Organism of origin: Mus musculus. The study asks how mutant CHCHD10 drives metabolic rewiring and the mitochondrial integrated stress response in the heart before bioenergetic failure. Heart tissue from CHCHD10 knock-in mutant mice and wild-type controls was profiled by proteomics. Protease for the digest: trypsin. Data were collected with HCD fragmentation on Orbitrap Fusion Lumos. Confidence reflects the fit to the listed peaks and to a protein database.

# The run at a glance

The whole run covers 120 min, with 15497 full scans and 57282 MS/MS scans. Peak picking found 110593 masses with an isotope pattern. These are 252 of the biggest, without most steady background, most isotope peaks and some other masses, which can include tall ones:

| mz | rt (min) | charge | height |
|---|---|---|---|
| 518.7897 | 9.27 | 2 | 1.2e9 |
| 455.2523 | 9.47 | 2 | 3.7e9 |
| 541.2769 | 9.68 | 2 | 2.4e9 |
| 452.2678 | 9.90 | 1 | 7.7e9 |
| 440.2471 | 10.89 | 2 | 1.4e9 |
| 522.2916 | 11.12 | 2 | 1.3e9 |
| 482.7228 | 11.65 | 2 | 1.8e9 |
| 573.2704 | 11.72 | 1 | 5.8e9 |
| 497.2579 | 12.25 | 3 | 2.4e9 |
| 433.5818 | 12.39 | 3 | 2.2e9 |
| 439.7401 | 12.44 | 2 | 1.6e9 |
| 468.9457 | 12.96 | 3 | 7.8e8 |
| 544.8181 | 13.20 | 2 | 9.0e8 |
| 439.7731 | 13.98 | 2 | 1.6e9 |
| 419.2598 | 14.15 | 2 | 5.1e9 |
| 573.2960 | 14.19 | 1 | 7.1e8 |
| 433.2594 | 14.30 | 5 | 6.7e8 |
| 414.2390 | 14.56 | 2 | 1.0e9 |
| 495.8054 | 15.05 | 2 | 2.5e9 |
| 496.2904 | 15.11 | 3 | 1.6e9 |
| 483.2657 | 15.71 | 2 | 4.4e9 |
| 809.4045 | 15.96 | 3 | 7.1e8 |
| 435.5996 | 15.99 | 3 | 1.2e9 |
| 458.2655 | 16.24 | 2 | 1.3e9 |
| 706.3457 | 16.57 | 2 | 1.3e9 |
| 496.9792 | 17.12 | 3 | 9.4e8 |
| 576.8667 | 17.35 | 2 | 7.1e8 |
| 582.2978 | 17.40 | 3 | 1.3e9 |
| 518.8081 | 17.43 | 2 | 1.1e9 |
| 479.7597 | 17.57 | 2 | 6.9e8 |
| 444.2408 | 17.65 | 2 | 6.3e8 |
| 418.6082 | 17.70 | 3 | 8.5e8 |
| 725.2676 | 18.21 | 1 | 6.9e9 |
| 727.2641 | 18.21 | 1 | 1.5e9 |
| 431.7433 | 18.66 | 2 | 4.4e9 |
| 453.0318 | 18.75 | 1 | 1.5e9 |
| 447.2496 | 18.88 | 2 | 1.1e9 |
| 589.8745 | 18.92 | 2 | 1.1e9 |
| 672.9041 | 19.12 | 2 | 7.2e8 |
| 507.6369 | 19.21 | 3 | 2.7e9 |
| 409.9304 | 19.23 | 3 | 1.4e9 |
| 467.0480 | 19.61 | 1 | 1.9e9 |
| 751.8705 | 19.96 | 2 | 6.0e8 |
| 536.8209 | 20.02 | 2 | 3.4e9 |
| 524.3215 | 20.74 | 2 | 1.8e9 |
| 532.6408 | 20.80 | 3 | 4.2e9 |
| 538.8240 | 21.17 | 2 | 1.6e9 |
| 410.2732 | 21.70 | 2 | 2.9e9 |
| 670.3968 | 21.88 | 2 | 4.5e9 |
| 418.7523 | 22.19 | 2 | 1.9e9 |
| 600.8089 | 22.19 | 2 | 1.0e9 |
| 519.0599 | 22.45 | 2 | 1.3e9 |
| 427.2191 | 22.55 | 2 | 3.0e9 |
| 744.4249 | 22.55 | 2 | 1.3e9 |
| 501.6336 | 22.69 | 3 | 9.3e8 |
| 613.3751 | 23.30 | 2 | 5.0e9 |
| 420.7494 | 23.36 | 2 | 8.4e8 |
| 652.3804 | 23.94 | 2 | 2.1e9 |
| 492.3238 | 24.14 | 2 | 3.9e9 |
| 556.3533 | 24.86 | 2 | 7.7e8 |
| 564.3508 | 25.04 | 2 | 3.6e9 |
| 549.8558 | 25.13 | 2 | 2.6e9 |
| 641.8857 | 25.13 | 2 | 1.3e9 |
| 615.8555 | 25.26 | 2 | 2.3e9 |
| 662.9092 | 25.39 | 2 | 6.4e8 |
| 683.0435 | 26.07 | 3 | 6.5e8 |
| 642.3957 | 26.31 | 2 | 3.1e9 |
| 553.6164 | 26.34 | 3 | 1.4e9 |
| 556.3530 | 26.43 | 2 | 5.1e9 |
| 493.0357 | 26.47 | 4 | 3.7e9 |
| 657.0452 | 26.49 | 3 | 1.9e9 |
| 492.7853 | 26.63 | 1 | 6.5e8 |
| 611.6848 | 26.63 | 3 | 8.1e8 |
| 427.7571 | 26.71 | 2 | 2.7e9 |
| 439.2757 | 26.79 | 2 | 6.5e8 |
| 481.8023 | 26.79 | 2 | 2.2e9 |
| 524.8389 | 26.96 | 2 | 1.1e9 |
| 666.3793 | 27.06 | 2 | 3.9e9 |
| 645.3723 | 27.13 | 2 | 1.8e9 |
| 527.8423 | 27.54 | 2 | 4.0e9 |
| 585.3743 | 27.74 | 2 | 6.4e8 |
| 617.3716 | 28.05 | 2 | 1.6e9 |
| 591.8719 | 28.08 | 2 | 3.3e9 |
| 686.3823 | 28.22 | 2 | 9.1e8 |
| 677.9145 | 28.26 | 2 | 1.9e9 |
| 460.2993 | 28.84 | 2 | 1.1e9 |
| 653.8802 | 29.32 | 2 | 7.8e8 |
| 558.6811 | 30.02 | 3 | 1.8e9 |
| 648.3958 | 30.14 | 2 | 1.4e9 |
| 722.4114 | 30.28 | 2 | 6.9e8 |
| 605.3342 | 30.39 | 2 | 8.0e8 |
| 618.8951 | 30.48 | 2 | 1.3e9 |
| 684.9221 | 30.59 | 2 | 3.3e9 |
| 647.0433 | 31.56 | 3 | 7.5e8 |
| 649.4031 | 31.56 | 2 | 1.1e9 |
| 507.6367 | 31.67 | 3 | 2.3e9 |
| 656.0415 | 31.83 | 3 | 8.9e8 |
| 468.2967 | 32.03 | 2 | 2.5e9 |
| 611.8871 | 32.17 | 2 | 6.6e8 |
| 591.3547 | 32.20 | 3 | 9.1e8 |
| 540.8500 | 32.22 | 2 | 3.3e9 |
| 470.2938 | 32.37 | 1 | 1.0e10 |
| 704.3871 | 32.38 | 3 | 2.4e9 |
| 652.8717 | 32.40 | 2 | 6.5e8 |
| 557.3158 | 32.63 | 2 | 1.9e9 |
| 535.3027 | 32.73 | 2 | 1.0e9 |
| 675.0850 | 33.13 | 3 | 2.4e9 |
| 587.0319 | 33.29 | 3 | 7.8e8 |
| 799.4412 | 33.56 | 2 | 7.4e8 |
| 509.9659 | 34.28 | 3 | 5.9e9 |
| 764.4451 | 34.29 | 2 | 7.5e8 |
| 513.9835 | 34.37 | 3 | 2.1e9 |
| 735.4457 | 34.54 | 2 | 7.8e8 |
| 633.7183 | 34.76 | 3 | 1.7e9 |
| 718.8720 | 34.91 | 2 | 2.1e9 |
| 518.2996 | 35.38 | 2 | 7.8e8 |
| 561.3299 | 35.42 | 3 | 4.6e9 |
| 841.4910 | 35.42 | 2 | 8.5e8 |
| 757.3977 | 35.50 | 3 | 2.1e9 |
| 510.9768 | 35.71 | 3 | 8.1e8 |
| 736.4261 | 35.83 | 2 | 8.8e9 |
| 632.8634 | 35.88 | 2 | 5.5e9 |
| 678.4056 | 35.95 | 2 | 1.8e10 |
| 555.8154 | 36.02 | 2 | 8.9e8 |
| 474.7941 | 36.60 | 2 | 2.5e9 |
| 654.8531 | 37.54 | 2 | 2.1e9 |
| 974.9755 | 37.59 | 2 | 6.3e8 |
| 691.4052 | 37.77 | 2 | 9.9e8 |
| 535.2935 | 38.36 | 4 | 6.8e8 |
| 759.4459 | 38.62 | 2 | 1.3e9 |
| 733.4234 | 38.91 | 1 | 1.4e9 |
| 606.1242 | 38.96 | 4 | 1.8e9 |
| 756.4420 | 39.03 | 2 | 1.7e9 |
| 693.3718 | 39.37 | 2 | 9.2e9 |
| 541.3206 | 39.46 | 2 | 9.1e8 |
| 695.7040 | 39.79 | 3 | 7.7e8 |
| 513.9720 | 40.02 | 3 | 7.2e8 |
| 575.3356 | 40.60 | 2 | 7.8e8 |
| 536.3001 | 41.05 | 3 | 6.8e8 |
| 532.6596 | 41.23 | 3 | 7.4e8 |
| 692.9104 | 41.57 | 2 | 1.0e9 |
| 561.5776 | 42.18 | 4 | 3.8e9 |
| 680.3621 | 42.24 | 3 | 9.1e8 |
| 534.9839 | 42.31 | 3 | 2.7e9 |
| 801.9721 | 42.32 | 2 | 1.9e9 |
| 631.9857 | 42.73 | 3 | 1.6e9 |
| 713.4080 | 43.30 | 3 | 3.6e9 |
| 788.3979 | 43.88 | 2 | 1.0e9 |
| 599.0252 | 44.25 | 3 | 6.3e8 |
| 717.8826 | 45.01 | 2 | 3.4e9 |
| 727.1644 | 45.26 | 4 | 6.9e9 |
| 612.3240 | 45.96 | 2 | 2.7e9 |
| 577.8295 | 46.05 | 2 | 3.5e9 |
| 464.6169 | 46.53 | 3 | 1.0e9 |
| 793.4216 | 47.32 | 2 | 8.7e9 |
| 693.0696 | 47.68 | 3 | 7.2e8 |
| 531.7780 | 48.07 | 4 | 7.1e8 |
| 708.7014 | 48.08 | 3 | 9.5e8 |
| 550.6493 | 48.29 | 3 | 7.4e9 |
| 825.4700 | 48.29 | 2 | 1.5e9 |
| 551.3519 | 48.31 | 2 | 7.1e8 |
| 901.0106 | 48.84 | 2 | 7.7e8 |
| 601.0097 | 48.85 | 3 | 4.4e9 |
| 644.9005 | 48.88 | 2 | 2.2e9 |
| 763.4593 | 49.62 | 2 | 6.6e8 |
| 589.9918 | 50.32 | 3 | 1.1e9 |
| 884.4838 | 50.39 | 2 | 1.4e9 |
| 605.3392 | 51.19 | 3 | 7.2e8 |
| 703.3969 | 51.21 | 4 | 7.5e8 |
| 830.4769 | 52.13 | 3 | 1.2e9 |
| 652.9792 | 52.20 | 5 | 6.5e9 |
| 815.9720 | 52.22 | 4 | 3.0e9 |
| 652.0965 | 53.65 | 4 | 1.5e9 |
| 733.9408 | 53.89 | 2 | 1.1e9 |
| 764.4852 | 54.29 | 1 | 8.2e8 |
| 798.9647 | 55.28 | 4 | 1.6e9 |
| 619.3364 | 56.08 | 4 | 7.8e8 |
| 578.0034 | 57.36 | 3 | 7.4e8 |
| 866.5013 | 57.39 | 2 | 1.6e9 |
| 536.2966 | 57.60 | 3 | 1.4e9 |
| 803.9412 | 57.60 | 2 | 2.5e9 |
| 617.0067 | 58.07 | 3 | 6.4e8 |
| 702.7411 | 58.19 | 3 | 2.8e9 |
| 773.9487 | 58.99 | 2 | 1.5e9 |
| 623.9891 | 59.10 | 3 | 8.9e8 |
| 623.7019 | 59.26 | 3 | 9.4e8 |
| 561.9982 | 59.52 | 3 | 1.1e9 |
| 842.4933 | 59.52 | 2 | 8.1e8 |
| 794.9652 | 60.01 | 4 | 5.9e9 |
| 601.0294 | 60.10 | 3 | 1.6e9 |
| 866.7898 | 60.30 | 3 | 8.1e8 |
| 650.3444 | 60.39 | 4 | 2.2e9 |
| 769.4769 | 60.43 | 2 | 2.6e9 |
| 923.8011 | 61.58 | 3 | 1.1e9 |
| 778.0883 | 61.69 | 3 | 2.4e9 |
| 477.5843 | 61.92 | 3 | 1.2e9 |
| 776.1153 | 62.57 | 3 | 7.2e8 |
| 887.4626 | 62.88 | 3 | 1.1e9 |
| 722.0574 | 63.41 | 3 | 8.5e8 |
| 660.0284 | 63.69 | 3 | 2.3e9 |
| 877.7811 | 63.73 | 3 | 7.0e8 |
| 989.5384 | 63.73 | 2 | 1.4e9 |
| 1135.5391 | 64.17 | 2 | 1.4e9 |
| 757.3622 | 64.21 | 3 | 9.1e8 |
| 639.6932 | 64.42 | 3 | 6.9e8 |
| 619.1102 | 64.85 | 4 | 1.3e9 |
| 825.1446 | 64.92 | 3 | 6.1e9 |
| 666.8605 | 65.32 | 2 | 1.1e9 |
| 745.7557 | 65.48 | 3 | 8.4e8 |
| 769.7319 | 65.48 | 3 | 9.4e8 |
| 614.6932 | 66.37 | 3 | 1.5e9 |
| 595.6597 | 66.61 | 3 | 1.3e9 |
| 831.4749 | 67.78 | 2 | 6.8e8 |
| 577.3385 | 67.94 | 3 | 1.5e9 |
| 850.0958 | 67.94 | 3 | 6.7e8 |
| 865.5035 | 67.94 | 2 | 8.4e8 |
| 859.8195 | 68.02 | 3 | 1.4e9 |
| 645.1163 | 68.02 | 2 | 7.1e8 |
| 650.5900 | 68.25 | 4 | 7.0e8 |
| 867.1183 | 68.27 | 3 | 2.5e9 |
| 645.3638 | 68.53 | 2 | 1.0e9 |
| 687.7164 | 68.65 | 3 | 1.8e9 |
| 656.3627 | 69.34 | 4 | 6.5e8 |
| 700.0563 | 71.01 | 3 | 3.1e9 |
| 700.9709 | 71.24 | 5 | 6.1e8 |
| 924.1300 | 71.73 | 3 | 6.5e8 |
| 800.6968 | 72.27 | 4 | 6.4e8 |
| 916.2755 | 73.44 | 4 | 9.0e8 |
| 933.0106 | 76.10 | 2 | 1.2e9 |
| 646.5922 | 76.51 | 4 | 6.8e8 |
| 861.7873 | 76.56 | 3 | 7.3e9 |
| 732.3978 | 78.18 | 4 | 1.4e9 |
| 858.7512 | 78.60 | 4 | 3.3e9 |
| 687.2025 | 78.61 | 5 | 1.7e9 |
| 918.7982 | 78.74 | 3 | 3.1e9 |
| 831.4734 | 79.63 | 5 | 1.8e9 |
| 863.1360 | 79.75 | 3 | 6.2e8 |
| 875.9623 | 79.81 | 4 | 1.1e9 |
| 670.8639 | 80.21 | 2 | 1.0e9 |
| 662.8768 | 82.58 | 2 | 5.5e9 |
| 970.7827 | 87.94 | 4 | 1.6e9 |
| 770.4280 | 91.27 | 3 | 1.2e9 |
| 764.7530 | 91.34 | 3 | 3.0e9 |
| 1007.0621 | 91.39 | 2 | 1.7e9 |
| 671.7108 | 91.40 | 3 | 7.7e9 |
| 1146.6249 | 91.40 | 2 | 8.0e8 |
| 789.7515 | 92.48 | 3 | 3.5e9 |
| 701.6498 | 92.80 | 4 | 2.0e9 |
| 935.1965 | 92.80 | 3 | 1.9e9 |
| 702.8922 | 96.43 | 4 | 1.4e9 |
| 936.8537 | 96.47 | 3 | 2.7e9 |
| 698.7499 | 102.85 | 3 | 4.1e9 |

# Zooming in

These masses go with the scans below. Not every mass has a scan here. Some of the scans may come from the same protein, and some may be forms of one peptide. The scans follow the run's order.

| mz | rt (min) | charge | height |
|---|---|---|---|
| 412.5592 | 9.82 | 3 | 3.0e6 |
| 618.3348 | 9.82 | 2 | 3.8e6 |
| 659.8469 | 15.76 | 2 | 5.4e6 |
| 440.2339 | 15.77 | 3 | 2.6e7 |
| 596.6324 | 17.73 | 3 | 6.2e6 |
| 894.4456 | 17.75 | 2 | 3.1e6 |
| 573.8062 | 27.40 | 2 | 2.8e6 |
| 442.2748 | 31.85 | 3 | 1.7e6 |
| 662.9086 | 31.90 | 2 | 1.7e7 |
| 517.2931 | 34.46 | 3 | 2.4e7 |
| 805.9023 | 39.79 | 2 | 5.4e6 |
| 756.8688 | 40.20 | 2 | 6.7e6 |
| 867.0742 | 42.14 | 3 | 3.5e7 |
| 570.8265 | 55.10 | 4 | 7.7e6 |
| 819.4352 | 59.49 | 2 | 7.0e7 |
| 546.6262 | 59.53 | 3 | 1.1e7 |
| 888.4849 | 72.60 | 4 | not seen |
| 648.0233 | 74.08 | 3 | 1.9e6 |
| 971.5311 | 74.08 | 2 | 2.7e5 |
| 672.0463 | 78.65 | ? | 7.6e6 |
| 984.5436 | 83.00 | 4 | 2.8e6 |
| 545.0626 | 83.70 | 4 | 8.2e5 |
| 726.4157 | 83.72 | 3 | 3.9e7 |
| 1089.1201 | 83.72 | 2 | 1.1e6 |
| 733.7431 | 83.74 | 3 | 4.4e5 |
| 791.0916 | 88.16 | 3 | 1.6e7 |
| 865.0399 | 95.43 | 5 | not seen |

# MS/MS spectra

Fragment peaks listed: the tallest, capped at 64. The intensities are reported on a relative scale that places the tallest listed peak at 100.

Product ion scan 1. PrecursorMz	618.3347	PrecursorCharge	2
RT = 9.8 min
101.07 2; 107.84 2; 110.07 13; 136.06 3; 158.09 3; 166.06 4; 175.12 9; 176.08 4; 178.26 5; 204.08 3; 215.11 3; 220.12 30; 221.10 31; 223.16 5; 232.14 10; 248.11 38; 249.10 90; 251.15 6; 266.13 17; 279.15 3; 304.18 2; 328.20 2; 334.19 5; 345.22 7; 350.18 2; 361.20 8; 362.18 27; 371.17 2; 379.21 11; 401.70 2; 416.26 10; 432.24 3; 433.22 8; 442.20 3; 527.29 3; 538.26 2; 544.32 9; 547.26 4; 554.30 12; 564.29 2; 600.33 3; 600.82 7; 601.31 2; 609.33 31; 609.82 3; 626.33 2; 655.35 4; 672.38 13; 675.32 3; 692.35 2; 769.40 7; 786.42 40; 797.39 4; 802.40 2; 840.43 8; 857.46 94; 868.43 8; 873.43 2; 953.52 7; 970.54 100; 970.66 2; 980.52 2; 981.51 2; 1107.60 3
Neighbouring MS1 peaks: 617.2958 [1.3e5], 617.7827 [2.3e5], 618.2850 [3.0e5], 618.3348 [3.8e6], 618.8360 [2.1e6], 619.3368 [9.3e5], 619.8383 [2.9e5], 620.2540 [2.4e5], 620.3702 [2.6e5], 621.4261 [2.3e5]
Top hit: QHLANQQALGR
Assignment confidence: high, 99%
Marked peaks: a1 at 101.07, imm(H) at 110.07, y1-NH3 at 158.09, y1 at 175.12, y2-NH3 at 215.11, int(HL-CO) at 223.16, y2 at 232.14, b2-H2O at 248.11, b2-NH3 at 249.10, int(HL) at 251.15, b2 at 266.13, y3-NH3 at 328.20, y3 at 345.22, b3-H2O at 361.20, b3-NH3 at 362.18, int(NQQ) at 371.17, b3 at 379.21, b7-H2O²⁺ at 401.70, y4 at 416.26, b4-H2O at 432.24, b4-NH3 at 433.22, int(ANQQ) at 442.20, y5-NH3 at 527.29, y5 at 544.32, b5-NH3 at 547.26, y10²⁺ at 554.30, b5 at 564.29, precursor-H2O²⁺ at 609.33, precursor-NH3²⁺ at 609.82, y6-NH3 at 655.35, y6 at 672.38, b6-NH3 at 675.32, b6 at 692.35, y7-NH3 at 769.40, y7 at 786.42, b7-H2O at 802.40, y8-NH3 at 840.43, y8 at 857.46, b8-H2O at 873.43, y9-NH3 at 953.52, y9 at 970.54, y10 at 1107.60

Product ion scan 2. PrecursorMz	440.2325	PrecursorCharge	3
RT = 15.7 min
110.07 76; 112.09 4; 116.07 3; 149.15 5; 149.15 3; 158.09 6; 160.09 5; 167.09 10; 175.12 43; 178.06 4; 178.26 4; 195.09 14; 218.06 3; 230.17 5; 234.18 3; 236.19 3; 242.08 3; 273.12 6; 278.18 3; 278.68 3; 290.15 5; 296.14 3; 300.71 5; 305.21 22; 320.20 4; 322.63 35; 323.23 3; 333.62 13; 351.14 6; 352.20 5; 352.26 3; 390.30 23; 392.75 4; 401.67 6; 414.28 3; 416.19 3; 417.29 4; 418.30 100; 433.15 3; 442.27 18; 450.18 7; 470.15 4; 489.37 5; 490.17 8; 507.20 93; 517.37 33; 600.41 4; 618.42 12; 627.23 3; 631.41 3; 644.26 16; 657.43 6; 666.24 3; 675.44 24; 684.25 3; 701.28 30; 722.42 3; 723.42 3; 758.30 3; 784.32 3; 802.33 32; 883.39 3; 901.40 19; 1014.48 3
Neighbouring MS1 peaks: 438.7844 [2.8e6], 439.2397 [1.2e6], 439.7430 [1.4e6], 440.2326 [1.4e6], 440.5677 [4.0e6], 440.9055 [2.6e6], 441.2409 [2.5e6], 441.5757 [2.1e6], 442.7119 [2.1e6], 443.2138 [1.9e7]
Top hit: (tmtpro)-LVTGHGC(cam)DR
Assignment confidence: high, 99%
Marked peaks: imm(H) at 110.07, imm(R-NH3) at 112.09, y1-NH3 at 158.09, int(GH-CO) at 167.09, y1 at 175.12, int(GH) at 195.09, int(GC(cam)) at 218.06, y2-NH3 at 273.12, y2 at 290.15, int(TGH) at 296.14, whole tag at 305.21, y5²⁺ at 322.63, y6²⁺ at 351.14, a1 at 390.30, y7²⁺ at 401.67, b1 at 418.30, y3-NH3 at 433.15, y3 at 450.18, int(HGC(cam)D) at 470.15, a2 at 489.37, y4-NH3 at 490.17, y4 at 507.20, b2 at 517.37, b3-H2O at 600.41, b3 at 618.42, y5-NH3 at 627.23, y5 at 644.26, b4-H2O at 657.43, b4 at 675.44, y6-NH3 at 684.25, y6 at 701.28, y7-H2O at 784.32, y7 at 802.33, y8-H2O at 883.39, y8 at 901.40

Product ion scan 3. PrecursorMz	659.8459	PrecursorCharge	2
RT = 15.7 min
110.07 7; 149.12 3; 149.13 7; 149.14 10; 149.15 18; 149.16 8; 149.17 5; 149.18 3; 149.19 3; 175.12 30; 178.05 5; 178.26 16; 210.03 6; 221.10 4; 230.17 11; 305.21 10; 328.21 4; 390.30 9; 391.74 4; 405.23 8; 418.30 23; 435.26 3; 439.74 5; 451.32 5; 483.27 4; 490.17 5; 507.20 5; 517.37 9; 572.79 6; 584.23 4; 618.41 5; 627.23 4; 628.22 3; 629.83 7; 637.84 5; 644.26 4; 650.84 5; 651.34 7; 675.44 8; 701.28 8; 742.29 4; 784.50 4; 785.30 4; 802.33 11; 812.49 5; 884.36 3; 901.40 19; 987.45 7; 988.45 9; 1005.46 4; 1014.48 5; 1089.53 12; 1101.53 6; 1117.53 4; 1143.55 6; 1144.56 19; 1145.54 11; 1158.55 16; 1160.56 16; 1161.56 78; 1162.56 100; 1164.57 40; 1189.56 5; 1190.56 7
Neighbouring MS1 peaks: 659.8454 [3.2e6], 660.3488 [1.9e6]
Same neutral mass as scan 2, in a different charge state and at about the same time. The peaks in common include scan 2's b3, b4, y1, y4, y5, y6, y7 and y8.
Top hit: (tmtpro)-LVTGHGC(cam)DR
Assignment confidence: high, 99%
Marked peaks: imm(H) at 110.07, y1 at 175.12, whole tag at 305.21, a1 at 390.30, b1 at 418.30, b6²⁺ at 435.26, y4-NH3 at 490.17, y4 at 507.20, b2 at 517.37, b8²⁺ at 572.79, b3 at 618.41, y5-NH3 at 627.23, y5 at 644.26, precursor-H2O²⁺ at 650.84, precursor-NH3²⁺ at 651.34, b4 at 675.44, y6 at 701.28, a5 at 784.50, y7-NH3 at 785.30, y7 at 802.33, b5 at 812.49, y8-NH3 at 884.36, y8 at 901.40

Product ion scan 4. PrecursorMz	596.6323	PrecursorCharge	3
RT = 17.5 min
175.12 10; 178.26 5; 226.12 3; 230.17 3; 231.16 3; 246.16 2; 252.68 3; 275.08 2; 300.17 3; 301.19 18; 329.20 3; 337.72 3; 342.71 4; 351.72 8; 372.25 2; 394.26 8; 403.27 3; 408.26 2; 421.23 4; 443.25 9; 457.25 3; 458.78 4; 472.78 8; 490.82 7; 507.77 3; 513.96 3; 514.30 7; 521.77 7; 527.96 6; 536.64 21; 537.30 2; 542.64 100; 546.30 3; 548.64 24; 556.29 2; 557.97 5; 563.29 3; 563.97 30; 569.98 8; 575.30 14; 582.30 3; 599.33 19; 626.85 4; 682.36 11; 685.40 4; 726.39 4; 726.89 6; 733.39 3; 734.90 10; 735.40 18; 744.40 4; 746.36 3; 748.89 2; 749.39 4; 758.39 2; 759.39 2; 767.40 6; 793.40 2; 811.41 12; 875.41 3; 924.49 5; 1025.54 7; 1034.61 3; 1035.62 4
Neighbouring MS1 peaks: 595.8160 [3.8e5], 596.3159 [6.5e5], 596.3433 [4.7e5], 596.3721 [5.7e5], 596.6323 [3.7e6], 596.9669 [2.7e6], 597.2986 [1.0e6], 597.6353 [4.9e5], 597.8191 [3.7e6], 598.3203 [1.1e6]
Top hit: (tmtpro)-RAS(ph)TIEM(ox)PQQAR
Assignment confidence: fairly high, 95%
Marked peaks: y1 at 175.12, b1²⁺ at 231.16, y2 at 246.16, y5²⁺ at 300.17, b3-H3PO4²⁺ at 301.19, b4-H3PO4²⁺ at 351.72, b5-H3PO4²⁺ at 408.26, b5²⁺ at 457.25, b6-H3PO4²⁺ at 472.78, b6²⁺ at 521.77, b7-H3PO4²⁺ at 546.30, precursor-H3PO4³⁺ at 563.97, precursor-CH4SO³⁺ at 575.30, y5-NH3 at 582.30, y5 at 599.33, y6-CH4SO at 682.36, y6 at 746.36, b11-H3PO4²⁺ at 758.39, y7-CH4SO at 811.41, y7 at 875.41, y8-CH4SO at 924.49, y9-CH4SO at 1025.54

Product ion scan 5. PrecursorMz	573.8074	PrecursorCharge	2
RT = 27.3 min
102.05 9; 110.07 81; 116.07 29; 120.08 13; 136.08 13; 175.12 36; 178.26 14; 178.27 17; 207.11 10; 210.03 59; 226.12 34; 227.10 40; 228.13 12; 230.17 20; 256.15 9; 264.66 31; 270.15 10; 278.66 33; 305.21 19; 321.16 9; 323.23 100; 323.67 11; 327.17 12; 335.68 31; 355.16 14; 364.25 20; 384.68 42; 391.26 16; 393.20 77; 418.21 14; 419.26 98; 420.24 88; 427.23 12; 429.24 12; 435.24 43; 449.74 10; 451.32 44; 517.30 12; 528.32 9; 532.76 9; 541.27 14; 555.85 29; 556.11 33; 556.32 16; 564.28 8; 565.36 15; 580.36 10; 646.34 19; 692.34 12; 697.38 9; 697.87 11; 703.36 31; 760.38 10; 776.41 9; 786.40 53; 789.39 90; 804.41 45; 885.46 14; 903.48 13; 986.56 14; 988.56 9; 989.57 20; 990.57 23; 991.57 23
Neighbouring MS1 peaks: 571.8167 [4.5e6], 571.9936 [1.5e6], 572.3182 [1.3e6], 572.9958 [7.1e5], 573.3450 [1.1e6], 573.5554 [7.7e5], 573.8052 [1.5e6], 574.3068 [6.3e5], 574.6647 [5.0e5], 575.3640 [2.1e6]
Top hit: (tmtpro)-DPEGTVQP
Assignment confidence: fairly high, 90%
Marked peaks: imm(E) at 102.05, y1 at 116.07, y2-H2O at 226.12, y2-NH3 at 227.10, whole tag at 305.21, b1 at 420.24, b2 at 517.30, b3 at 646.34, b4 at 703.36, a5 at 776.41, b5-H2O at 786.40, b5 at 804.41, b6-H2O at 885.46, b6 at 903.48

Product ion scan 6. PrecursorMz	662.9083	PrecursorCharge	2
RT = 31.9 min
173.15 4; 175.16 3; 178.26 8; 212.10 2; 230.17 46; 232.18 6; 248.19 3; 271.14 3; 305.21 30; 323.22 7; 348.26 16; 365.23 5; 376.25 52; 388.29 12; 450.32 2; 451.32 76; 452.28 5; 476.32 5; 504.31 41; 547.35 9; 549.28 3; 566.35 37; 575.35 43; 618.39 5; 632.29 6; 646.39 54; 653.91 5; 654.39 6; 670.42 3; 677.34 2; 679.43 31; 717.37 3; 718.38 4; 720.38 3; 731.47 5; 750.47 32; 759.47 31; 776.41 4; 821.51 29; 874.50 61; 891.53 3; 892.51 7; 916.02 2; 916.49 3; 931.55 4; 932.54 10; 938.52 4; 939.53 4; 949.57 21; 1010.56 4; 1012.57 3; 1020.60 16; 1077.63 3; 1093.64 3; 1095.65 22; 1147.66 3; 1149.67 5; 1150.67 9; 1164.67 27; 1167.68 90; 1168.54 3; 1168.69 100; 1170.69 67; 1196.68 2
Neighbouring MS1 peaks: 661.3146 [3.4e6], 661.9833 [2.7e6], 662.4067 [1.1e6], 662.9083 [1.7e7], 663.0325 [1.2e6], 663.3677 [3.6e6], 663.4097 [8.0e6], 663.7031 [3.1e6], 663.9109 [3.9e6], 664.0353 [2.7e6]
Top hit: (tmtpro)-AQAALDK(tmtpro)
Assignment confidence: high, 99%
Marked peaks: int(QAA) at 271.14, whole tag at 305.21, a1 at 348.26, b1 at 376.25, y1 at 451.32, a2 at 476.32, b2 at 504.31, a3 at 547.35, y2 at 566.35, b3 at 575.35, a4 at 618.39, b4 at 646.39, precursor-H2O²⁺ at 653.91, precursor-NH3²⁺ at 654.39, y3 at 679.43, a5 at 731.47, y4 at 750.47, b5 at 759.47, y5 at 821.51, b6 at 874.50, y6-H2O at 931.55, y6-NH3 at 932.54, y6 at 949.57

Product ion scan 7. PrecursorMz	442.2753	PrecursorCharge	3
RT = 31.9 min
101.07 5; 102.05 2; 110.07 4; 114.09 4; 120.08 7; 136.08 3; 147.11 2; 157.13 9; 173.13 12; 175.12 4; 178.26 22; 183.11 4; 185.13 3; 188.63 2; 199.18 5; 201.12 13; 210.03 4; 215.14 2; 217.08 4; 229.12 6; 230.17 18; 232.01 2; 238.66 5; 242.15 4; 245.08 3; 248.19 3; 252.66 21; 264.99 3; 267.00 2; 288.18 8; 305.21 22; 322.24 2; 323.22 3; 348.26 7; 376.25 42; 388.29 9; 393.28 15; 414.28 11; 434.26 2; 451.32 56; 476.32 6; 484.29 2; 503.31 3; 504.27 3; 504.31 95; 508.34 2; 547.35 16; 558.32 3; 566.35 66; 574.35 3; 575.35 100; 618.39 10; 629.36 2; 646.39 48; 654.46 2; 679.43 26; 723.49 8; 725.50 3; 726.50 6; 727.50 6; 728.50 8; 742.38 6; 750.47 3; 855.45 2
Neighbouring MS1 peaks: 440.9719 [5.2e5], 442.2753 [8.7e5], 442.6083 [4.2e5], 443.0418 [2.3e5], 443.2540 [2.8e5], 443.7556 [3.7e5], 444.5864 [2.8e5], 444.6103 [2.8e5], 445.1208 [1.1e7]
Same neutral mass as scan 6, at another charge and at about the same time. Shared peaks include that scan's b1, b2, b3, b4, y1, y2, y3 and y4.
Top hit: (tmtpro)-AQAALDK(tmtpro)
Assignment confidence: high, 99%
Marked peaks: imm(Q) at 101.07, int(AL-CO) at 157.13, int(AL) at 185.13, int(LD-CO) at 201.12, int(LD) at 229.12, whole tag at 305.21, a1 at 348.26, b1 at 376.25, y1 at 451.32, a2 at 476.32, b2 at 504.31, a3 at 547.35, b3-NH3 at 558.32, y2 at 566.35, b3 at 575.35, a4 at 618.39, b4-NH3 at 629.36, b4 at 646.39, y3 at 679.43, y4 at 750.47

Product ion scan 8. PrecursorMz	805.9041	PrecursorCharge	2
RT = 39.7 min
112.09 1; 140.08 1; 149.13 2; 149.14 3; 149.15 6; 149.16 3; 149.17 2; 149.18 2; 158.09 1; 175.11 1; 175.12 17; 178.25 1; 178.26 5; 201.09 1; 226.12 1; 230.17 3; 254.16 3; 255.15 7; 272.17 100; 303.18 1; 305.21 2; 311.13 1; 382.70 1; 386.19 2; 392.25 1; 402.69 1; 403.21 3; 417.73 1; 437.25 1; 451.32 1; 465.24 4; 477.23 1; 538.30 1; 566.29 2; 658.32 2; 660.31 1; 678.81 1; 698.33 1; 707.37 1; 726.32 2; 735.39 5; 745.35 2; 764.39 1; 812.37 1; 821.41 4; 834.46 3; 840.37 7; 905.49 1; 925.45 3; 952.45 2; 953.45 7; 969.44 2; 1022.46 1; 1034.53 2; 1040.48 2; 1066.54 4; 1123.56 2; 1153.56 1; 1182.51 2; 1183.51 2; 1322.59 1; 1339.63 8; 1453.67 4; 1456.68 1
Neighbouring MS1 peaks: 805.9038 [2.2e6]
Top hit: (tmtpro)-C(cam)TC(cam)NLLGTDPR
Assignment confidence: high, 99%
Marked peaks: imm(R-NH3) at 112.09, y1-NH3 at 158.09, y1 at 175.12, y2-H2O at 254.16, y2-NH3 at 255.15, y2 at 272.17, whole tag at 305.21, a1 at 437.25, b1 at 465.24, a2 at 538.30, b2 at 566.29, a3 at 698.33, b3 at 726.32, a4 at 812.37, b4 at 840.37, a5 at 925.45, b5 at 953.45, b6 at 1066.54, b7 at 1123.56, b9 at 1339.63

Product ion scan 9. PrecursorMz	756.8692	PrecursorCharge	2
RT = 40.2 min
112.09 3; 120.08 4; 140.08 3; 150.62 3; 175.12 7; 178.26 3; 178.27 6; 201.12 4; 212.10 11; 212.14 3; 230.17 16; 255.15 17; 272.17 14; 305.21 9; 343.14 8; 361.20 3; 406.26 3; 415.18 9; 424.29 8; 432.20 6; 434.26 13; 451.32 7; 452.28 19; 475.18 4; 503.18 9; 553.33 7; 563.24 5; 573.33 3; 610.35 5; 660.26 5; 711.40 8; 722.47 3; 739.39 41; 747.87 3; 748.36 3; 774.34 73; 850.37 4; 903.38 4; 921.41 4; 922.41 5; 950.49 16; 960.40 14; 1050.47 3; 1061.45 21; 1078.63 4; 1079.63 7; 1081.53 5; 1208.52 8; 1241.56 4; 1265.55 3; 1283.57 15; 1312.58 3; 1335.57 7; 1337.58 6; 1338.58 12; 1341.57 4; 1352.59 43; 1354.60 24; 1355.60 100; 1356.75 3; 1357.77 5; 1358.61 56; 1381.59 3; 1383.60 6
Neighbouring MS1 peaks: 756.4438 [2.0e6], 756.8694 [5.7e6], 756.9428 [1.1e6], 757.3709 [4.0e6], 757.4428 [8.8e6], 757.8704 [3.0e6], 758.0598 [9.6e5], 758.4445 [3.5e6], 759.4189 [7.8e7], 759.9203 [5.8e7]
Top hit: (tmtpro)-FTGEPNMC(cam)PR
Assignment confidence: high, 99%
Marked peaks: imm(R-NH3) at 112.09, imm(F) at 120.08, y1 at 175.12, y2-NH3 at 255.15, y2 at 272.17, whole tag at 305.21, int(PNM) at 343.14, y3-NH3 at 415.18, a1 at 424.29, y3 at 432.20, b1 at 452.28, int(PNMC(cam)) at 503.18, b2 at 553.33, y4 at 563.24, b3 at 610.35, y5-NH3 at 660.26, a4 at 711.40, b4 at 739.39, precursor-H2O²⁺ at 747.87, precursor-NH3²⁺ at 748.36, y6 at 774.34, y7 at 903.38, b6 at 950.49, y8 at 960.40, y9 at 1061.45, b7 at 1081.53, b8 at 1241.56

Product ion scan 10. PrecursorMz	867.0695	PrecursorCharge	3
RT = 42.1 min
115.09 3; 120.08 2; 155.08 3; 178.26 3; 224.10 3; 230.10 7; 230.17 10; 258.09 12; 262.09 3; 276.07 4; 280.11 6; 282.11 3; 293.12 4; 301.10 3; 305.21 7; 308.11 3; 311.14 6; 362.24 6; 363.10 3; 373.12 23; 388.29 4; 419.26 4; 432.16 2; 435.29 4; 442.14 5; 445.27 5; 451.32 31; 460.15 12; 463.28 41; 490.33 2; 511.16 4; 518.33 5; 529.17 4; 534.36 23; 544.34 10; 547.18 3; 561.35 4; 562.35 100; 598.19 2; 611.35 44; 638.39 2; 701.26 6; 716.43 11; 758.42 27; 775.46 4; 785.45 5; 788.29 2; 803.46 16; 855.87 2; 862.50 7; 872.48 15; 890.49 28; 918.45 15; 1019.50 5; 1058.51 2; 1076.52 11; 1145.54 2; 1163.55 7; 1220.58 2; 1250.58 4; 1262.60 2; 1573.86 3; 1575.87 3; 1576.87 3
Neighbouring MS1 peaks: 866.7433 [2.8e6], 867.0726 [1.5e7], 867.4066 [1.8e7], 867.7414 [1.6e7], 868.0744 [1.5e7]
Top hit: (tmtpro)-GTVPGSSPC(cam)DSSSGTC(cam)FC(cam)K(tmtpro)
Assignment confidence: fairly high, 90%
Marked peaks: imm(F) at 120.08, int(PG) at 155.08, int(PC(cam)-CO) at 230.10, int(PC(cam)) at 258.09, int(TC(cam)) at 262.09, int(C(cam)D) at 276.07, int(C(cam)F-CO) at 280.11, whole tag at 305.21, int(C(cam)F) at 308.11, b1 at 362.24, int(C(cam)DS) at 363.10, int(PC(cam)D) at 373.12, int(SSPC(cam)) at 432.16, a2 at 435.29, b2-H2O at 445.27, y1 at 451.32, int(SPC(cam)D) at 460.15, b2 at 463.28, a3 at 534.36, b3-H2O at 544.34, int(PC(cam)DSS) at 547.18, b3 at 562.35, y2 at 611.35, b5 at 716.43, y3 at 758.42, a6 at 775.46, b6-H2O at 785.45, b6 at 803.46, a7 at 862.50, b7-H2O at 872.48, b7 at 890.49, y4 at 918.45, y5 at 1019.50, y6-H2O at 1058.51, y6 at 1076.52, y7-H2O at 1145.54, y7 at 1163.55, y8 at 1250.58, b10 at 1262.60

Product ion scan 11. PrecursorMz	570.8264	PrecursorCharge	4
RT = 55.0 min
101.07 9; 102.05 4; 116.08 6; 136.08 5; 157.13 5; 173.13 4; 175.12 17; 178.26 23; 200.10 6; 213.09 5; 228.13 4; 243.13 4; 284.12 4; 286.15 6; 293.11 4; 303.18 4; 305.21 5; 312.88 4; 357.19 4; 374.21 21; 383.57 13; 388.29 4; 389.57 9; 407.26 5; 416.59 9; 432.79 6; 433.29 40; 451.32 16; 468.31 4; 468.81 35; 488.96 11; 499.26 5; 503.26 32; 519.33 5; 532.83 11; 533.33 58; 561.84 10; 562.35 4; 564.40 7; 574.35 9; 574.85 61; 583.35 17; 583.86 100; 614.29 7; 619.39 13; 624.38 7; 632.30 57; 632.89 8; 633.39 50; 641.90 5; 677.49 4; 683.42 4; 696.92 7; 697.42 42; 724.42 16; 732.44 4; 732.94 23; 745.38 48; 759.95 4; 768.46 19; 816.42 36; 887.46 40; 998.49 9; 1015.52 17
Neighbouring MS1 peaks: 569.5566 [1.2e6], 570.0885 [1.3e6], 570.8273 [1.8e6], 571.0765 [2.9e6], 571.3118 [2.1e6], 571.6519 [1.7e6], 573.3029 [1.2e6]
Top hit: (tmtpro)-QK(tmtpro)AETVQAALEEAQR
Assignment confidence: high, 99%
Marked peaks: imm(Q) at 101.07, imm(E) at 102.05, y1 at 175.12, int(QA) at 200.10, int(VQ) at 228.13, int(LE) at 243.13, y2-NH3 at 286.15, y2 at 303.18, whole tag at 305.21, y3-NH3 at 357.19, y3 at 374.21, b2²⁺ at 433.29, b3²⁺ at 468.81, y9-H2O²⁺ at 499.26, y4 at 503.26, b4²⁺ at 533.33, b5-H2O²⁺ at 574.85, b5²⁺ at 583.86, y5-H2O at 614.29, b6-H2O²⁺ at 624.38, y5 at 632.30, b6²⁺ at 633.39, b7²⁺ at 697.42, b8-NH3²⁺ at 724.42, b8²⁺ at 732.94, y6 at 745.38, b9-NH3²⁺ at 759.95, b9²⁺ at 768.46, y7 at 816.42, y8 at 887.46, y9-NH3 at 998.49, y9 at 1015.52

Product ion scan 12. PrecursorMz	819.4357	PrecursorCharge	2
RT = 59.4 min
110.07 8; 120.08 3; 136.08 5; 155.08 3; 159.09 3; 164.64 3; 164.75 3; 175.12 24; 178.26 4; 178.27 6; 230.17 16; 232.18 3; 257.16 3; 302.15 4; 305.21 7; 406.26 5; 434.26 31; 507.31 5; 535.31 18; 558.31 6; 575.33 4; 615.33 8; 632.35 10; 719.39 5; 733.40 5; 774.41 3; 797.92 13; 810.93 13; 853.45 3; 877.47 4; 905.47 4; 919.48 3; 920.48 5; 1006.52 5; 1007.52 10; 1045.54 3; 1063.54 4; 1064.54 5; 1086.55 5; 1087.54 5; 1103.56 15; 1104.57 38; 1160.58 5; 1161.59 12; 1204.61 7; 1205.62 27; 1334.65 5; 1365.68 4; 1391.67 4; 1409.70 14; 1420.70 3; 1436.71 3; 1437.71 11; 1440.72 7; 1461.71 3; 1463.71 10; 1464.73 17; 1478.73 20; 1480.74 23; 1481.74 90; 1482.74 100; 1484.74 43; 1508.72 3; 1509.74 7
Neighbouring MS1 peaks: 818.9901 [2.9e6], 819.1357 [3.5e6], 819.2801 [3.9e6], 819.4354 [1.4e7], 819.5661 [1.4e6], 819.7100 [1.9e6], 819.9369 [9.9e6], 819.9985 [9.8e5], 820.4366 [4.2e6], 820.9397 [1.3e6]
Top hit: (tmtpro)-ETPSWTGPGFVR
Assignment confidence: high, 99%
Marked peaks: imm(F) at 120.08, imm(W) at 159.09, y1 at 175.12, y2-NH3 at 257.16, int(PGF) at 302.15, whole tag at 305.21, a1 at 406.26, b1 at 434.26, a2 at 507.31, b2 at 535.31, y5-NH3 at 558.31, y5 at 575.33, y6-NH3 at 615.33, b3 at 632.35, b4 at 719.39, y7 at 733.40, a5 at 877.47, b5 at 905.47, y8 at 919.48, b6 at 1006.52, b7-H2O at 1045.54, b7 at 1063.54, b7 isotope at 1064.54, y10-NH3 at 1086.55, y10 at 1103.56, b8 at 1160.58, y11 at 1204.61

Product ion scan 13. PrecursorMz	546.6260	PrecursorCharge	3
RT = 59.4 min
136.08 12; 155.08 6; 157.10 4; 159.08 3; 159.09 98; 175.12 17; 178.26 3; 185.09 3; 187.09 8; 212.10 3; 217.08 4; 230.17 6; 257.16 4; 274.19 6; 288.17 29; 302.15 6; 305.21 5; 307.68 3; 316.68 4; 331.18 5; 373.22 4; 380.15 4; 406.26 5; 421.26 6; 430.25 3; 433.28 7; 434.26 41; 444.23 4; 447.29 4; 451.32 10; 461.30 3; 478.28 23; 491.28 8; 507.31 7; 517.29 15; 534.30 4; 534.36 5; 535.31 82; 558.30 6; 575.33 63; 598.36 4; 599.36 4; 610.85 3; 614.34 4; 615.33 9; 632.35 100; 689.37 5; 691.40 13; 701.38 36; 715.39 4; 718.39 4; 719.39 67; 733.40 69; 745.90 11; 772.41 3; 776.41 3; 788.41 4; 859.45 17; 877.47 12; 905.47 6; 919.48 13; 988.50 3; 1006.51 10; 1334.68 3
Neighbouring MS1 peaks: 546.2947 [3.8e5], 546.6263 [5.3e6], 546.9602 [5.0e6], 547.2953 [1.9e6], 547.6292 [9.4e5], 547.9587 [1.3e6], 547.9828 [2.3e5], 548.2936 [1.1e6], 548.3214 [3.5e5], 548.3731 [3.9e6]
Same neutral mass as scan 12, at another charge and at about the same time. Recurring here: scan 12's b3, b4, b5, b6, y1, y5, y7 and y8.
Top hit: (tmtpro)-ETPSWTGPGFVR
Assignment confidence: high, 99%
Marked peaks: int(GP) at 155.08, int(PS-CO) at 157.10, int(TG) at 159.08, imm(W) at 159.09, y1 at 175.12, int(PS) at 185.09, int(GPG) at 212.10, y2-NH3 at 257.16, y2 at 274.19, y5²⁺ at 288.17, int(PGF) at 302.15, whole tag at 305.21, y6²⁺ at 316.68, a1 at 406.26, y3 at 421.26, b1 at 434.26, y4 at 478.28, a2 at 507.31, b2-H2O at 517.29, b2 at 535.31, y5-NH3 at 558.30, y5 at 575.33, b3-H2O at 614.34, y6-NH3 at 615.33, b3 at 632.35, a4 at 691.40, b4-H2O at 701.38, y7-H2O at 715.39, b4 at 719.39, y7 at 733.40, b5 at 905.47, y8 at 919.48, b6-H2O at 988.50, b6 at 1006.51

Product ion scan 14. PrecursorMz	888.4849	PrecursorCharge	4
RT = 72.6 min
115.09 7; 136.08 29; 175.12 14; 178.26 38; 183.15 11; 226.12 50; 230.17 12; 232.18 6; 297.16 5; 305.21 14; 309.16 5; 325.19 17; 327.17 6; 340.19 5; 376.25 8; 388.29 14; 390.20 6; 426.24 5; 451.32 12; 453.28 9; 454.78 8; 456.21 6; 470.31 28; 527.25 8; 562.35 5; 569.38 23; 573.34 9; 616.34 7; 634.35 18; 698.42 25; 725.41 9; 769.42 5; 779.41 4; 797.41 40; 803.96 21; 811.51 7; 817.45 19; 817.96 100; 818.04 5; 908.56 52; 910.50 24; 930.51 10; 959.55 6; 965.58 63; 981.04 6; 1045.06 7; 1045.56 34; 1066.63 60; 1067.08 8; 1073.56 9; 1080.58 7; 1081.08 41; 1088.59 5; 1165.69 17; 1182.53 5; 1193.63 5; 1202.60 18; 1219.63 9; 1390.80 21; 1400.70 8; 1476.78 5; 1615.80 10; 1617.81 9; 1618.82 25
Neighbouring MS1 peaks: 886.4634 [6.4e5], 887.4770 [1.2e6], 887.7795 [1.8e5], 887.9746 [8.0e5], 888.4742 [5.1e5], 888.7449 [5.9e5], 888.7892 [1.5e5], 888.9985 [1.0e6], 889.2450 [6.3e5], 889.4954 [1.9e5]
Top hit: (tmtpro)-GGAGSYIYEK(tmtpro)PQTEAPQVTGPIEVPVVR
Assignment confidence: fairly high, 90%
Marked peaks: imm(Y) at 136.08, y1 at 175.12, int(PQ) at 226.12, int(APQ) at 297.16, whole tag at 305.21, int(PQT-H2O) at 309.16, int(PQV) at 325.19, int(PQT) at 327.17, int(PIE) at 340.19, int(PQVT) at 426.24, y4-NH3 at 453.28, y8²⁺ at 454.78, int(PQTE) at 456.21, y4 at 470.31, int(SYIY) at 527.25, int(EK(tmtpro)) at 562.35, y5 at 569.38, b5-H2O at 616.34, b5 at 634.35, y6 at 698.42, int(YEK(tmtpro)) at 725.41, a6 at 769.42, b6 at 797.41, y7 at 811.51, b10²⁺ at 817.96, y8 at 908.56, b7 at 910.50, b12²⁺ at 930.51, y9 at 965.58, b13²⁺ at 981.04, b14²⁺ at 1045.56, y10 at 1066.63, b8 at 1073.56, b15²⁺ at 1081.08, y11 at 1165.69, b17²⁺ at 1193.63, b9 at 1202.60, y13 at 1390.80

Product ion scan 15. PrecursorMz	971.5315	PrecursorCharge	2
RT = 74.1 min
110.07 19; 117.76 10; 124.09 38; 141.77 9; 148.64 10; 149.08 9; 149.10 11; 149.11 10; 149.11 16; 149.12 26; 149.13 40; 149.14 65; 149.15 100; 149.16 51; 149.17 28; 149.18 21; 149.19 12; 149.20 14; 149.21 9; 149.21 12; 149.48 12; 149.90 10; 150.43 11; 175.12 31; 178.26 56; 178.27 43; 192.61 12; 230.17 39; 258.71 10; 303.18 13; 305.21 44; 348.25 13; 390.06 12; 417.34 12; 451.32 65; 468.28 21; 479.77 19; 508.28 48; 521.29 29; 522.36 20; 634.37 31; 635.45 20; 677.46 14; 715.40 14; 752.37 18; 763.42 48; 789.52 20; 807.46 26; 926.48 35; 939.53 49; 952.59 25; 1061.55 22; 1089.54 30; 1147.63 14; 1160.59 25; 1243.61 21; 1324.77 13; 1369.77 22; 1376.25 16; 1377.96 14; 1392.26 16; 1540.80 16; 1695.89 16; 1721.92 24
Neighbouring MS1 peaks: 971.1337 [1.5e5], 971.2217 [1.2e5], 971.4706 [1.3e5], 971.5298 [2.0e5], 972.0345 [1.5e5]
Top hit: (tmtpro)-SEIEYYAM(ox)LAK(tmtpro)
Assignment confidence: high, 99%
Marked peaks: whole tag at 305.21, y1 at 451.32, b2 at 521.29, y2 at 522.36, b3 at 634.37, y3 at 635.45, b4 at 763.42, y5-CH4SO at 789.52, b5 at 926.48, precursor-CH4SO²⁺ at 939.53, y6-CH4SO at 952.59, a6 at 1061.55, b6 at 1089.54, b7 at 1160.59, b8-CH4SO at 1243.61

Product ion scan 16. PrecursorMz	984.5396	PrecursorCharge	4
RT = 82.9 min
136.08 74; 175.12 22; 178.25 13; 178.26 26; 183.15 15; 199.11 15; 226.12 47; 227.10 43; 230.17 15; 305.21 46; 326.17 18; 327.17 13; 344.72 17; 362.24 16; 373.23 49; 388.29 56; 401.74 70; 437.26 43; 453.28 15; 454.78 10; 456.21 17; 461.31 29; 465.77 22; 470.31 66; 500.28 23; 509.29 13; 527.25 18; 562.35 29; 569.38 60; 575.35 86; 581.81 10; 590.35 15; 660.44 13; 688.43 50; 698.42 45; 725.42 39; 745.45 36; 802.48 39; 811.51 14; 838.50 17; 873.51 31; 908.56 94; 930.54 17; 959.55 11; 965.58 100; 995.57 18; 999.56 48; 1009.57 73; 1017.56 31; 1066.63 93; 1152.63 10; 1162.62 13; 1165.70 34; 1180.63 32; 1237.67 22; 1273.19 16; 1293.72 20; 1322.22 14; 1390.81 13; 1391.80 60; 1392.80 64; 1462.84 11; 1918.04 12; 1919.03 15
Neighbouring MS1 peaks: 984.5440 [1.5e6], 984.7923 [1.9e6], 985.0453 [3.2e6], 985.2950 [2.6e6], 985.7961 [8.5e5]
Top hit: (tmtpro)-GVNIGGAGSYIYEK(tmtpro)PQ(deam)TEAPQVTGPIEVPVVR
Assignment confidence: low, 45%
Competing matches: (tmtpro)-GVNIGGAGSYIYEK(tmtpro)PQTEAPQ(deam)VTGPIEVPVVR, low, 45%
Marked peaks (best match): imm(Y) at 136.08, y1 at 175.12, int(PQ(deam)-CO) at 199.11, int(PQ) at 226.12, int(PQ(deam)) at 227.10, whole tag at 305.21, int(EVP) at 326.17, b1 at 362.24, y4-NH3 at 453.28, y8²⁺ at 454.78, b2 at 461.31, y4 at 470.31, int(EK(tmtpro)) at 562.35, y5 at 569.38, b3 at 575.35, a4 at 660.44, b4 at 688.43, y6 at 698.42, int(YEK(tmtpro)) at 725.42, b5 at 745.45, b6 at 802.48, y7 at 811.51, int(IYEK(tmtpro)) at 838.50, b7 at 873.51, y8 at 908.56, b8 at 930.54, y9 at 965.58, b9-H2O at 999.56, b14²⁺ at 1009.57, b9 at 1017.56, y10 at 1066.63, a10 at 1152.63, b10-H2O at 1162.62, y11 at 1165.70, b10 at 1180.63, b18²⁺ at 1237.67, b11 at 1293.72, y13 at 1390.81, y18 at 1918.04, y18 isotope at 1919.03

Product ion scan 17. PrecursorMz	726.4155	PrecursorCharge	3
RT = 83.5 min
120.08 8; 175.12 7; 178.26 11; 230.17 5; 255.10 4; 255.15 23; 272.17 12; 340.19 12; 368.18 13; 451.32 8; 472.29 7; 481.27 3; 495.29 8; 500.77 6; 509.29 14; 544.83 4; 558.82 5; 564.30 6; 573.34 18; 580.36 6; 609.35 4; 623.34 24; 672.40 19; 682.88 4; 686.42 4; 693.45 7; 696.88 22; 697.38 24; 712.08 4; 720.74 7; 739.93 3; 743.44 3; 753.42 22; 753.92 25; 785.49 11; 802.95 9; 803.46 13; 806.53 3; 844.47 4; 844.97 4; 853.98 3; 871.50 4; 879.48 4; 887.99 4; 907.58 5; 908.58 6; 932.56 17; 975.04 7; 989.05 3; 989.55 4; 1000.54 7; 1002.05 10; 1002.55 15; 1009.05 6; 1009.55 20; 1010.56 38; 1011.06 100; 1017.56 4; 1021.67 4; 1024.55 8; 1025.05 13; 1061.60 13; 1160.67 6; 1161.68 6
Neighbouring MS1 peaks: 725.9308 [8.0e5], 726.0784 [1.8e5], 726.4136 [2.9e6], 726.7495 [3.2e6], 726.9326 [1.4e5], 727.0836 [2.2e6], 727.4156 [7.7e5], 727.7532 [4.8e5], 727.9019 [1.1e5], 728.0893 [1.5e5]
Top hit: (tmtpro)-LREGQEVEFLVTSLPR
Assignment confidence: high, 99%
Marked peaks: imm(F) at 120.08, y1 at 175.12, y2-NH3 at 255.15, y2 at 272.17, y4 at 472.29, b6-NH3²⁺ at 500.77, b6²⁺ at 509.29, b7²⁺ at 558.82, y5 at 573.34, b8²⁺ at 623.34, y6 at 672.40, b3-NH3 at 686.42, b9²⁺ at 696.88, b9²⁺ isotope at 697.38, precursor-NH3³⁺ at 720.74, b4-NH3 at 743.44, b10²⁺ at 753.42, b10²⁺ isotope at 753.92, y7 at 785.49, b11²⁺ at 802.95, b11²⁺ isotope at 803.46, b12-H2O²⁺ at 844.47, b12-H2O²⁺ isotope at 844.97, b5-NH3 at 871.50, b13-H2O²⁺ at 887.99, y8 at 932.56, b6-NH3 at 1000.54, b6 at 1017.56, y9 at 1061.60, y10 at 1160.67, y10 isotope at 1161.68

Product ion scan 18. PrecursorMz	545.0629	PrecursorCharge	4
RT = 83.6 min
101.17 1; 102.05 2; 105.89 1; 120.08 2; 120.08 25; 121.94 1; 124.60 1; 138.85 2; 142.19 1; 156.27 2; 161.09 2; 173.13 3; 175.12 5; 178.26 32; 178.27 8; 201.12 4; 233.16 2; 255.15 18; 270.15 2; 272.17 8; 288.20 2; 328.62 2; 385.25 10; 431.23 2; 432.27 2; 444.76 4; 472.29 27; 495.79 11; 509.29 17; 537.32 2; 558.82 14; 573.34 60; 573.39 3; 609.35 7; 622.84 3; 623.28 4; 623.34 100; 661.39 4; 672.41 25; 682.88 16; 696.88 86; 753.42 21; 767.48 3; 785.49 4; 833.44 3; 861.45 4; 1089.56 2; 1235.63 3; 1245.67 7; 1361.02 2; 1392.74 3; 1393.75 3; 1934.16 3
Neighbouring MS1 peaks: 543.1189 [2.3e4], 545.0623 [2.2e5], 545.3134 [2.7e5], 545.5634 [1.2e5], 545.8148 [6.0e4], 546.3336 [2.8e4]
Same neutral mass as scan 17, at another charge and at about the same time. Recurring here: that scan's b9²⁺, b10²⁺, y1, y2, y4, y5, y6 and y7.
Top hit: (tmtpro)-LREGQEVEFLVTSLPR
Assignment confidence: high, 99%
Marked peaks: imm(E) at 102.05, imm(F) at 120.08, int(VT-CO) at 173.13, y1 at 175.12, int(VT) at 201.12, y2-NH3 at 255.15, y2 at 272.17, y3 at 385.25, b5²⁺ at 444.76, y4 at 472.29, b6²⁺ at 509.29, b7²⁺ at 558.82, y5 at 573.34, b8²⁺ at 623.34, y6 at 672.41, b9²⁺ at 696.88, b10²⁺ at 753.42, y7-H2O at 767.48, y7 at 785.49, b8 at 1245.67, b9 at 1392.74, b9 isotope at 1393.75

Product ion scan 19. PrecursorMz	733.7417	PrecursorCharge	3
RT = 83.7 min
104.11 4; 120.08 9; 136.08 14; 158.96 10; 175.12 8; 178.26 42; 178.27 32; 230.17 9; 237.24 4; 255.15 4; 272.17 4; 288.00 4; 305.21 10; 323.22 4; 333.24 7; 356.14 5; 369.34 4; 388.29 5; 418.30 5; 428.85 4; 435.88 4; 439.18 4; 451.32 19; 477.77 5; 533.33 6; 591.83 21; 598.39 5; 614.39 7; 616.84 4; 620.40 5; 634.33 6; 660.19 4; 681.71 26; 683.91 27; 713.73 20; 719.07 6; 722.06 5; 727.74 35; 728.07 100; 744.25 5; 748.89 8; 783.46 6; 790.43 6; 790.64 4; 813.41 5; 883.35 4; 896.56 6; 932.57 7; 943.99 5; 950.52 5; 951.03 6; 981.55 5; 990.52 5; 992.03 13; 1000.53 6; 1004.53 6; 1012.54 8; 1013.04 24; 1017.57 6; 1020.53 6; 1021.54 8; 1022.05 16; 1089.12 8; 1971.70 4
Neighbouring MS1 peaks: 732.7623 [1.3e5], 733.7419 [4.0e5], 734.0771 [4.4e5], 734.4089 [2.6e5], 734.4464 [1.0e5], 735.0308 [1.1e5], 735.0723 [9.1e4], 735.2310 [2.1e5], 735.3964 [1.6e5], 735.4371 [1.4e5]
Top hit: (tmtpro)-LREGQEVEFLVTSLPR and a sodium ion in place of a proton (+21.982 Da), position not fixed by the fragments
Assignment confidence: very low, 35%
Marked peaks: imm(F) at 120.08, y1 at 175.12, y2-NH3 at 255.15, y2 at 272.17, whole tag at 305.21, b1 at 418.30, y10²⁺ at 591.83, b8²⁺ at 634.33, precursor-H2O³⁺ at 727.74, precursor-NH3³⁺ at 728.07, y13²⁺ at 748.89, y14²⁺ at 813.41, y8 at 932.57, b6-NH3 at 1000.53, b15-NH3²⁺ at 1004.53, b15²⁺ at 1013.04, b6 at 1017.57

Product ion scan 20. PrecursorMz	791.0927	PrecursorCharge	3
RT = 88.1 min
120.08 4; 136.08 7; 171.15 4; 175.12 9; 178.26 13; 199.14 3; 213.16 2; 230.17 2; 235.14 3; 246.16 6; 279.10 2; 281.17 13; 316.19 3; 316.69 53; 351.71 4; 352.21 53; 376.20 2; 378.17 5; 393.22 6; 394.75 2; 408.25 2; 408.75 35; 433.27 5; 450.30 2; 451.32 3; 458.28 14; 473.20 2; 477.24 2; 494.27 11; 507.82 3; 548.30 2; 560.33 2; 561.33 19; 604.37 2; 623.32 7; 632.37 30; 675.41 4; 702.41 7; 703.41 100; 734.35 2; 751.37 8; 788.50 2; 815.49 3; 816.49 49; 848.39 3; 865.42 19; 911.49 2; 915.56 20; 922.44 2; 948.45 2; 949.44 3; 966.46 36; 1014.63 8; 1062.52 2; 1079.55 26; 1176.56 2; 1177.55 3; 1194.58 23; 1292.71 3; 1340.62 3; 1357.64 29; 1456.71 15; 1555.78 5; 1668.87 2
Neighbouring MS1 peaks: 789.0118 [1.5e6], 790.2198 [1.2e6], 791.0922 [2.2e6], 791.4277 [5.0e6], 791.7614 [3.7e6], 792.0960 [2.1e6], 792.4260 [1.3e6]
Top hit: (tmtpro)-GAQAAIVVYDITNQETFAR
Assignment confidence: high, 99%
Marked peaks: imm(F) at 120.08, imm(Y) at 136.08, int(VV-CO) at 171.15, y1 at 175.12, int(VV) at 199.14, int(IV) at 213.16, y2 at 246.16, int(YD) at 279.10, int(VYD) at 378.17, y3 at 393.22, b2 at 433.27, int(TNQE) at 473.20, int(VVYD) at 477.24, y4 at 494.27, b3 at 561.33, a4 at 604.37, y5 at 623.32, b4 at 632.37, a5 at 675.41, b5 at 703.41, y6-NH3 at 734.35, y6 at 751.37, a6 at 788.50, b6 at 816.49, y7-NH3 at 848.39, y7 at 865.42, b7 at 915.56, y8-H2O at 948.45, y8-NH3 at 949.44, y8 at 966.46, b8 at 1014.63, y9-NH3 at 1062.52, y9 at 1079.55, y10-H2O at 1176.56, y10-NH3 at 1177.55, y10 at 1194.58, b10 at 1292.71, y11-NH3 at 1340.62, y11 at 1357.64, y12 at 1456.71, y13 at 1555.78, y14 at 1668.87

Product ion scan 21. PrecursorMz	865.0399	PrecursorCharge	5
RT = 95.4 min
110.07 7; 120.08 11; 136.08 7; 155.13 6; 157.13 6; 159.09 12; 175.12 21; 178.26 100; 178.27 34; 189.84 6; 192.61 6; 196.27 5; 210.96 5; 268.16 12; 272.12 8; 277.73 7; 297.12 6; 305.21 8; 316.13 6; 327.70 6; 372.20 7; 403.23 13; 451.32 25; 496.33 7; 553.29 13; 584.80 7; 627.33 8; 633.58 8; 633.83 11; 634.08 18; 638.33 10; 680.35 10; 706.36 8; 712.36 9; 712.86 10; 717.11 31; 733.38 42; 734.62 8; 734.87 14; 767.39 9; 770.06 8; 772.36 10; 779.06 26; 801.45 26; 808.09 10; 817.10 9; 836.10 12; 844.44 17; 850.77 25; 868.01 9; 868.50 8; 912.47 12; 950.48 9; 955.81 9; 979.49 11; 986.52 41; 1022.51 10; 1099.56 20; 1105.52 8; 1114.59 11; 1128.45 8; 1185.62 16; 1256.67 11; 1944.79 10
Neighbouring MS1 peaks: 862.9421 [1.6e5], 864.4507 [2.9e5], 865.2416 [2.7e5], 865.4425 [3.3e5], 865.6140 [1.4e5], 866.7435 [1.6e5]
Top hit: (tmtpro)-RC(cam)EQVQPGYFRPFLDHLTWEAEAAQGQGLEVVER as its M+1 isotope
Assignment confidence: fairly high, 90%
Marked peaks: imm(H) at 110.07, imm(F) at 120.08, imm(Y) at 136.08, imm(W) at 159.09, y1 at 175.12, int(AEA) at 272.12, whole tag at 305.21, y3 at 403.23, b6²⁺ at 553.29, y11-NH3²⁺ at 584.80, b15³⁺ at 733.38, b16³⁺ at 779.06, y7 at 801.45, b19³⁺ at 912.47, y9 at 986.52, b15²⁺ at 1099.56, y10 at 1114.59, y11 at 1185.62, y12 at 1256.67

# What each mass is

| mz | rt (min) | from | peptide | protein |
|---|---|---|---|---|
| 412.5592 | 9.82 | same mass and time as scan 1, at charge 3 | QHLANQQALGR | Lamb2 |
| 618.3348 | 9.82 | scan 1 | QHLANQQALGR | Lamb2 |
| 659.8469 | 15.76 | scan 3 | (tmtpro)-LVTGHGC(cam)DR | Lamb2 |
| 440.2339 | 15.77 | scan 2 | (tmtpro)-LVTGHGC(cam)DR | Lamb2 |
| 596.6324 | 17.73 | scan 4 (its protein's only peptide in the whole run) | (tmtpro)-RAS(ph)TIEM(ox)PQQAR | Pln (rests on one peptide) |
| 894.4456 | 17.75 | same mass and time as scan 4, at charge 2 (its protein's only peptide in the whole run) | (tmtpro)-RAS(ph)TIEM(ox)PQQAR | Pln (rests on one peptide) |
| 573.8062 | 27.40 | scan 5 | (tmtpro)-DPEGTVQP | Crip2 |
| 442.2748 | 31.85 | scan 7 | (tmtpro)-AQAALDK(tmtpro) | Lamb2 |
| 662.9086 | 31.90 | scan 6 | (tmtpro)-AQAALDK(tmtpro) | Lamb2 |
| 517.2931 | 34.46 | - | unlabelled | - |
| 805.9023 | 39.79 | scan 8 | (tmtpro)-C(cam)TC(cam)NLLGTDPR | Lamb2 |
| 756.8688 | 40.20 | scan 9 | (tmtpro)-FTGEPNMC(cam)PR | Crip2 |
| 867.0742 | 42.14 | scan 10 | (tmtpro)-GTVPGSSPC(cam)DSSSGTC(cam)FC(cam)K(tmtpro) | Lamb2 |
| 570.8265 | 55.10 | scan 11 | (tmtpro)-QK(tmtpro)AETVQAALEEAQR | Lamb2 |
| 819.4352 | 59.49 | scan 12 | (tmtpro)-ETPSWTGPGFVR | Lamb2 |
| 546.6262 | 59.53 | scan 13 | (tmtpro)-ETPSWTGPGFVR | Lamb2 |
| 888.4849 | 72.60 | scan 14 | (tmtpro)-GGAGSYIYEK(tmtpro)PQTEAPQVTGPIEVPVVR | Crip2 |
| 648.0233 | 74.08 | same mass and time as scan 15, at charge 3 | (tmtpro)-SEIEYYAM(ox)LAK(tmtpro) | Rpl30 |
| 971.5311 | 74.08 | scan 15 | (tmtpro)-SEIEYYAM(ox)LAK(tmtpro) | Rpl30 |
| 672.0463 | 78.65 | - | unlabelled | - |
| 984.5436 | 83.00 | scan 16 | (tmtpro)-GVNIGGAGSYIYEK(tmtpro)PQ(deam)TEAPQVTGPIEVPVVR (site uncertain) | Crip2 |
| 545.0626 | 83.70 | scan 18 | (tmtpro)-LREGQEVEFLVTSLPR | Lamb2 |
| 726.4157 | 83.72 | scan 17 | (tmtpro)-LREGQEVEFLVTSLPR | Lamb2 |
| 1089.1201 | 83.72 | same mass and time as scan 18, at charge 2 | (tmtpro)-LREGQEVEFLVTSLPR | Lamb2 |
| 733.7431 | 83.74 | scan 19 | (tmtpro)-LREGQEVEFLVTSLPR plus a sodium ion in place of a proton (+21.982 Da), site not determined (only a guess) | Lamb2, if the peptide is right |
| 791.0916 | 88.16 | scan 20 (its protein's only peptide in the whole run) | (tmtpro)-GAQAAIVVYDITNQETFAR | Rab5b (rests on one peptide) |
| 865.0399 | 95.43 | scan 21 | (tmtpro)-RC(cam)EQVQPGYFRPFLDHLTWEAEAAQGQGLEVVER as its M+1 isotope | Lamb2 |

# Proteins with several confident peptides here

- Scans 1, 2, 3, 6, 7, 8, 10, 11, 12, 13, 17, 18 and 21: 9 peptides of Laminin subunit beta-2 (Lamb2, Q61292). These scans cover residues 479-497, 499-507, 554-587, 593-620, 1039-1049, 1383-1393, 1492-1498 and 1603-1617 of its 1799 residues. Scan 19 may belong here too.
- Scans 5, 9, 14 and 16: 4 peptides of Cysteine-rich protein 2 (Crip2, Q9DCT8). These scans cover residues 66-97, 119-128 and 201-208 of its 208 residues.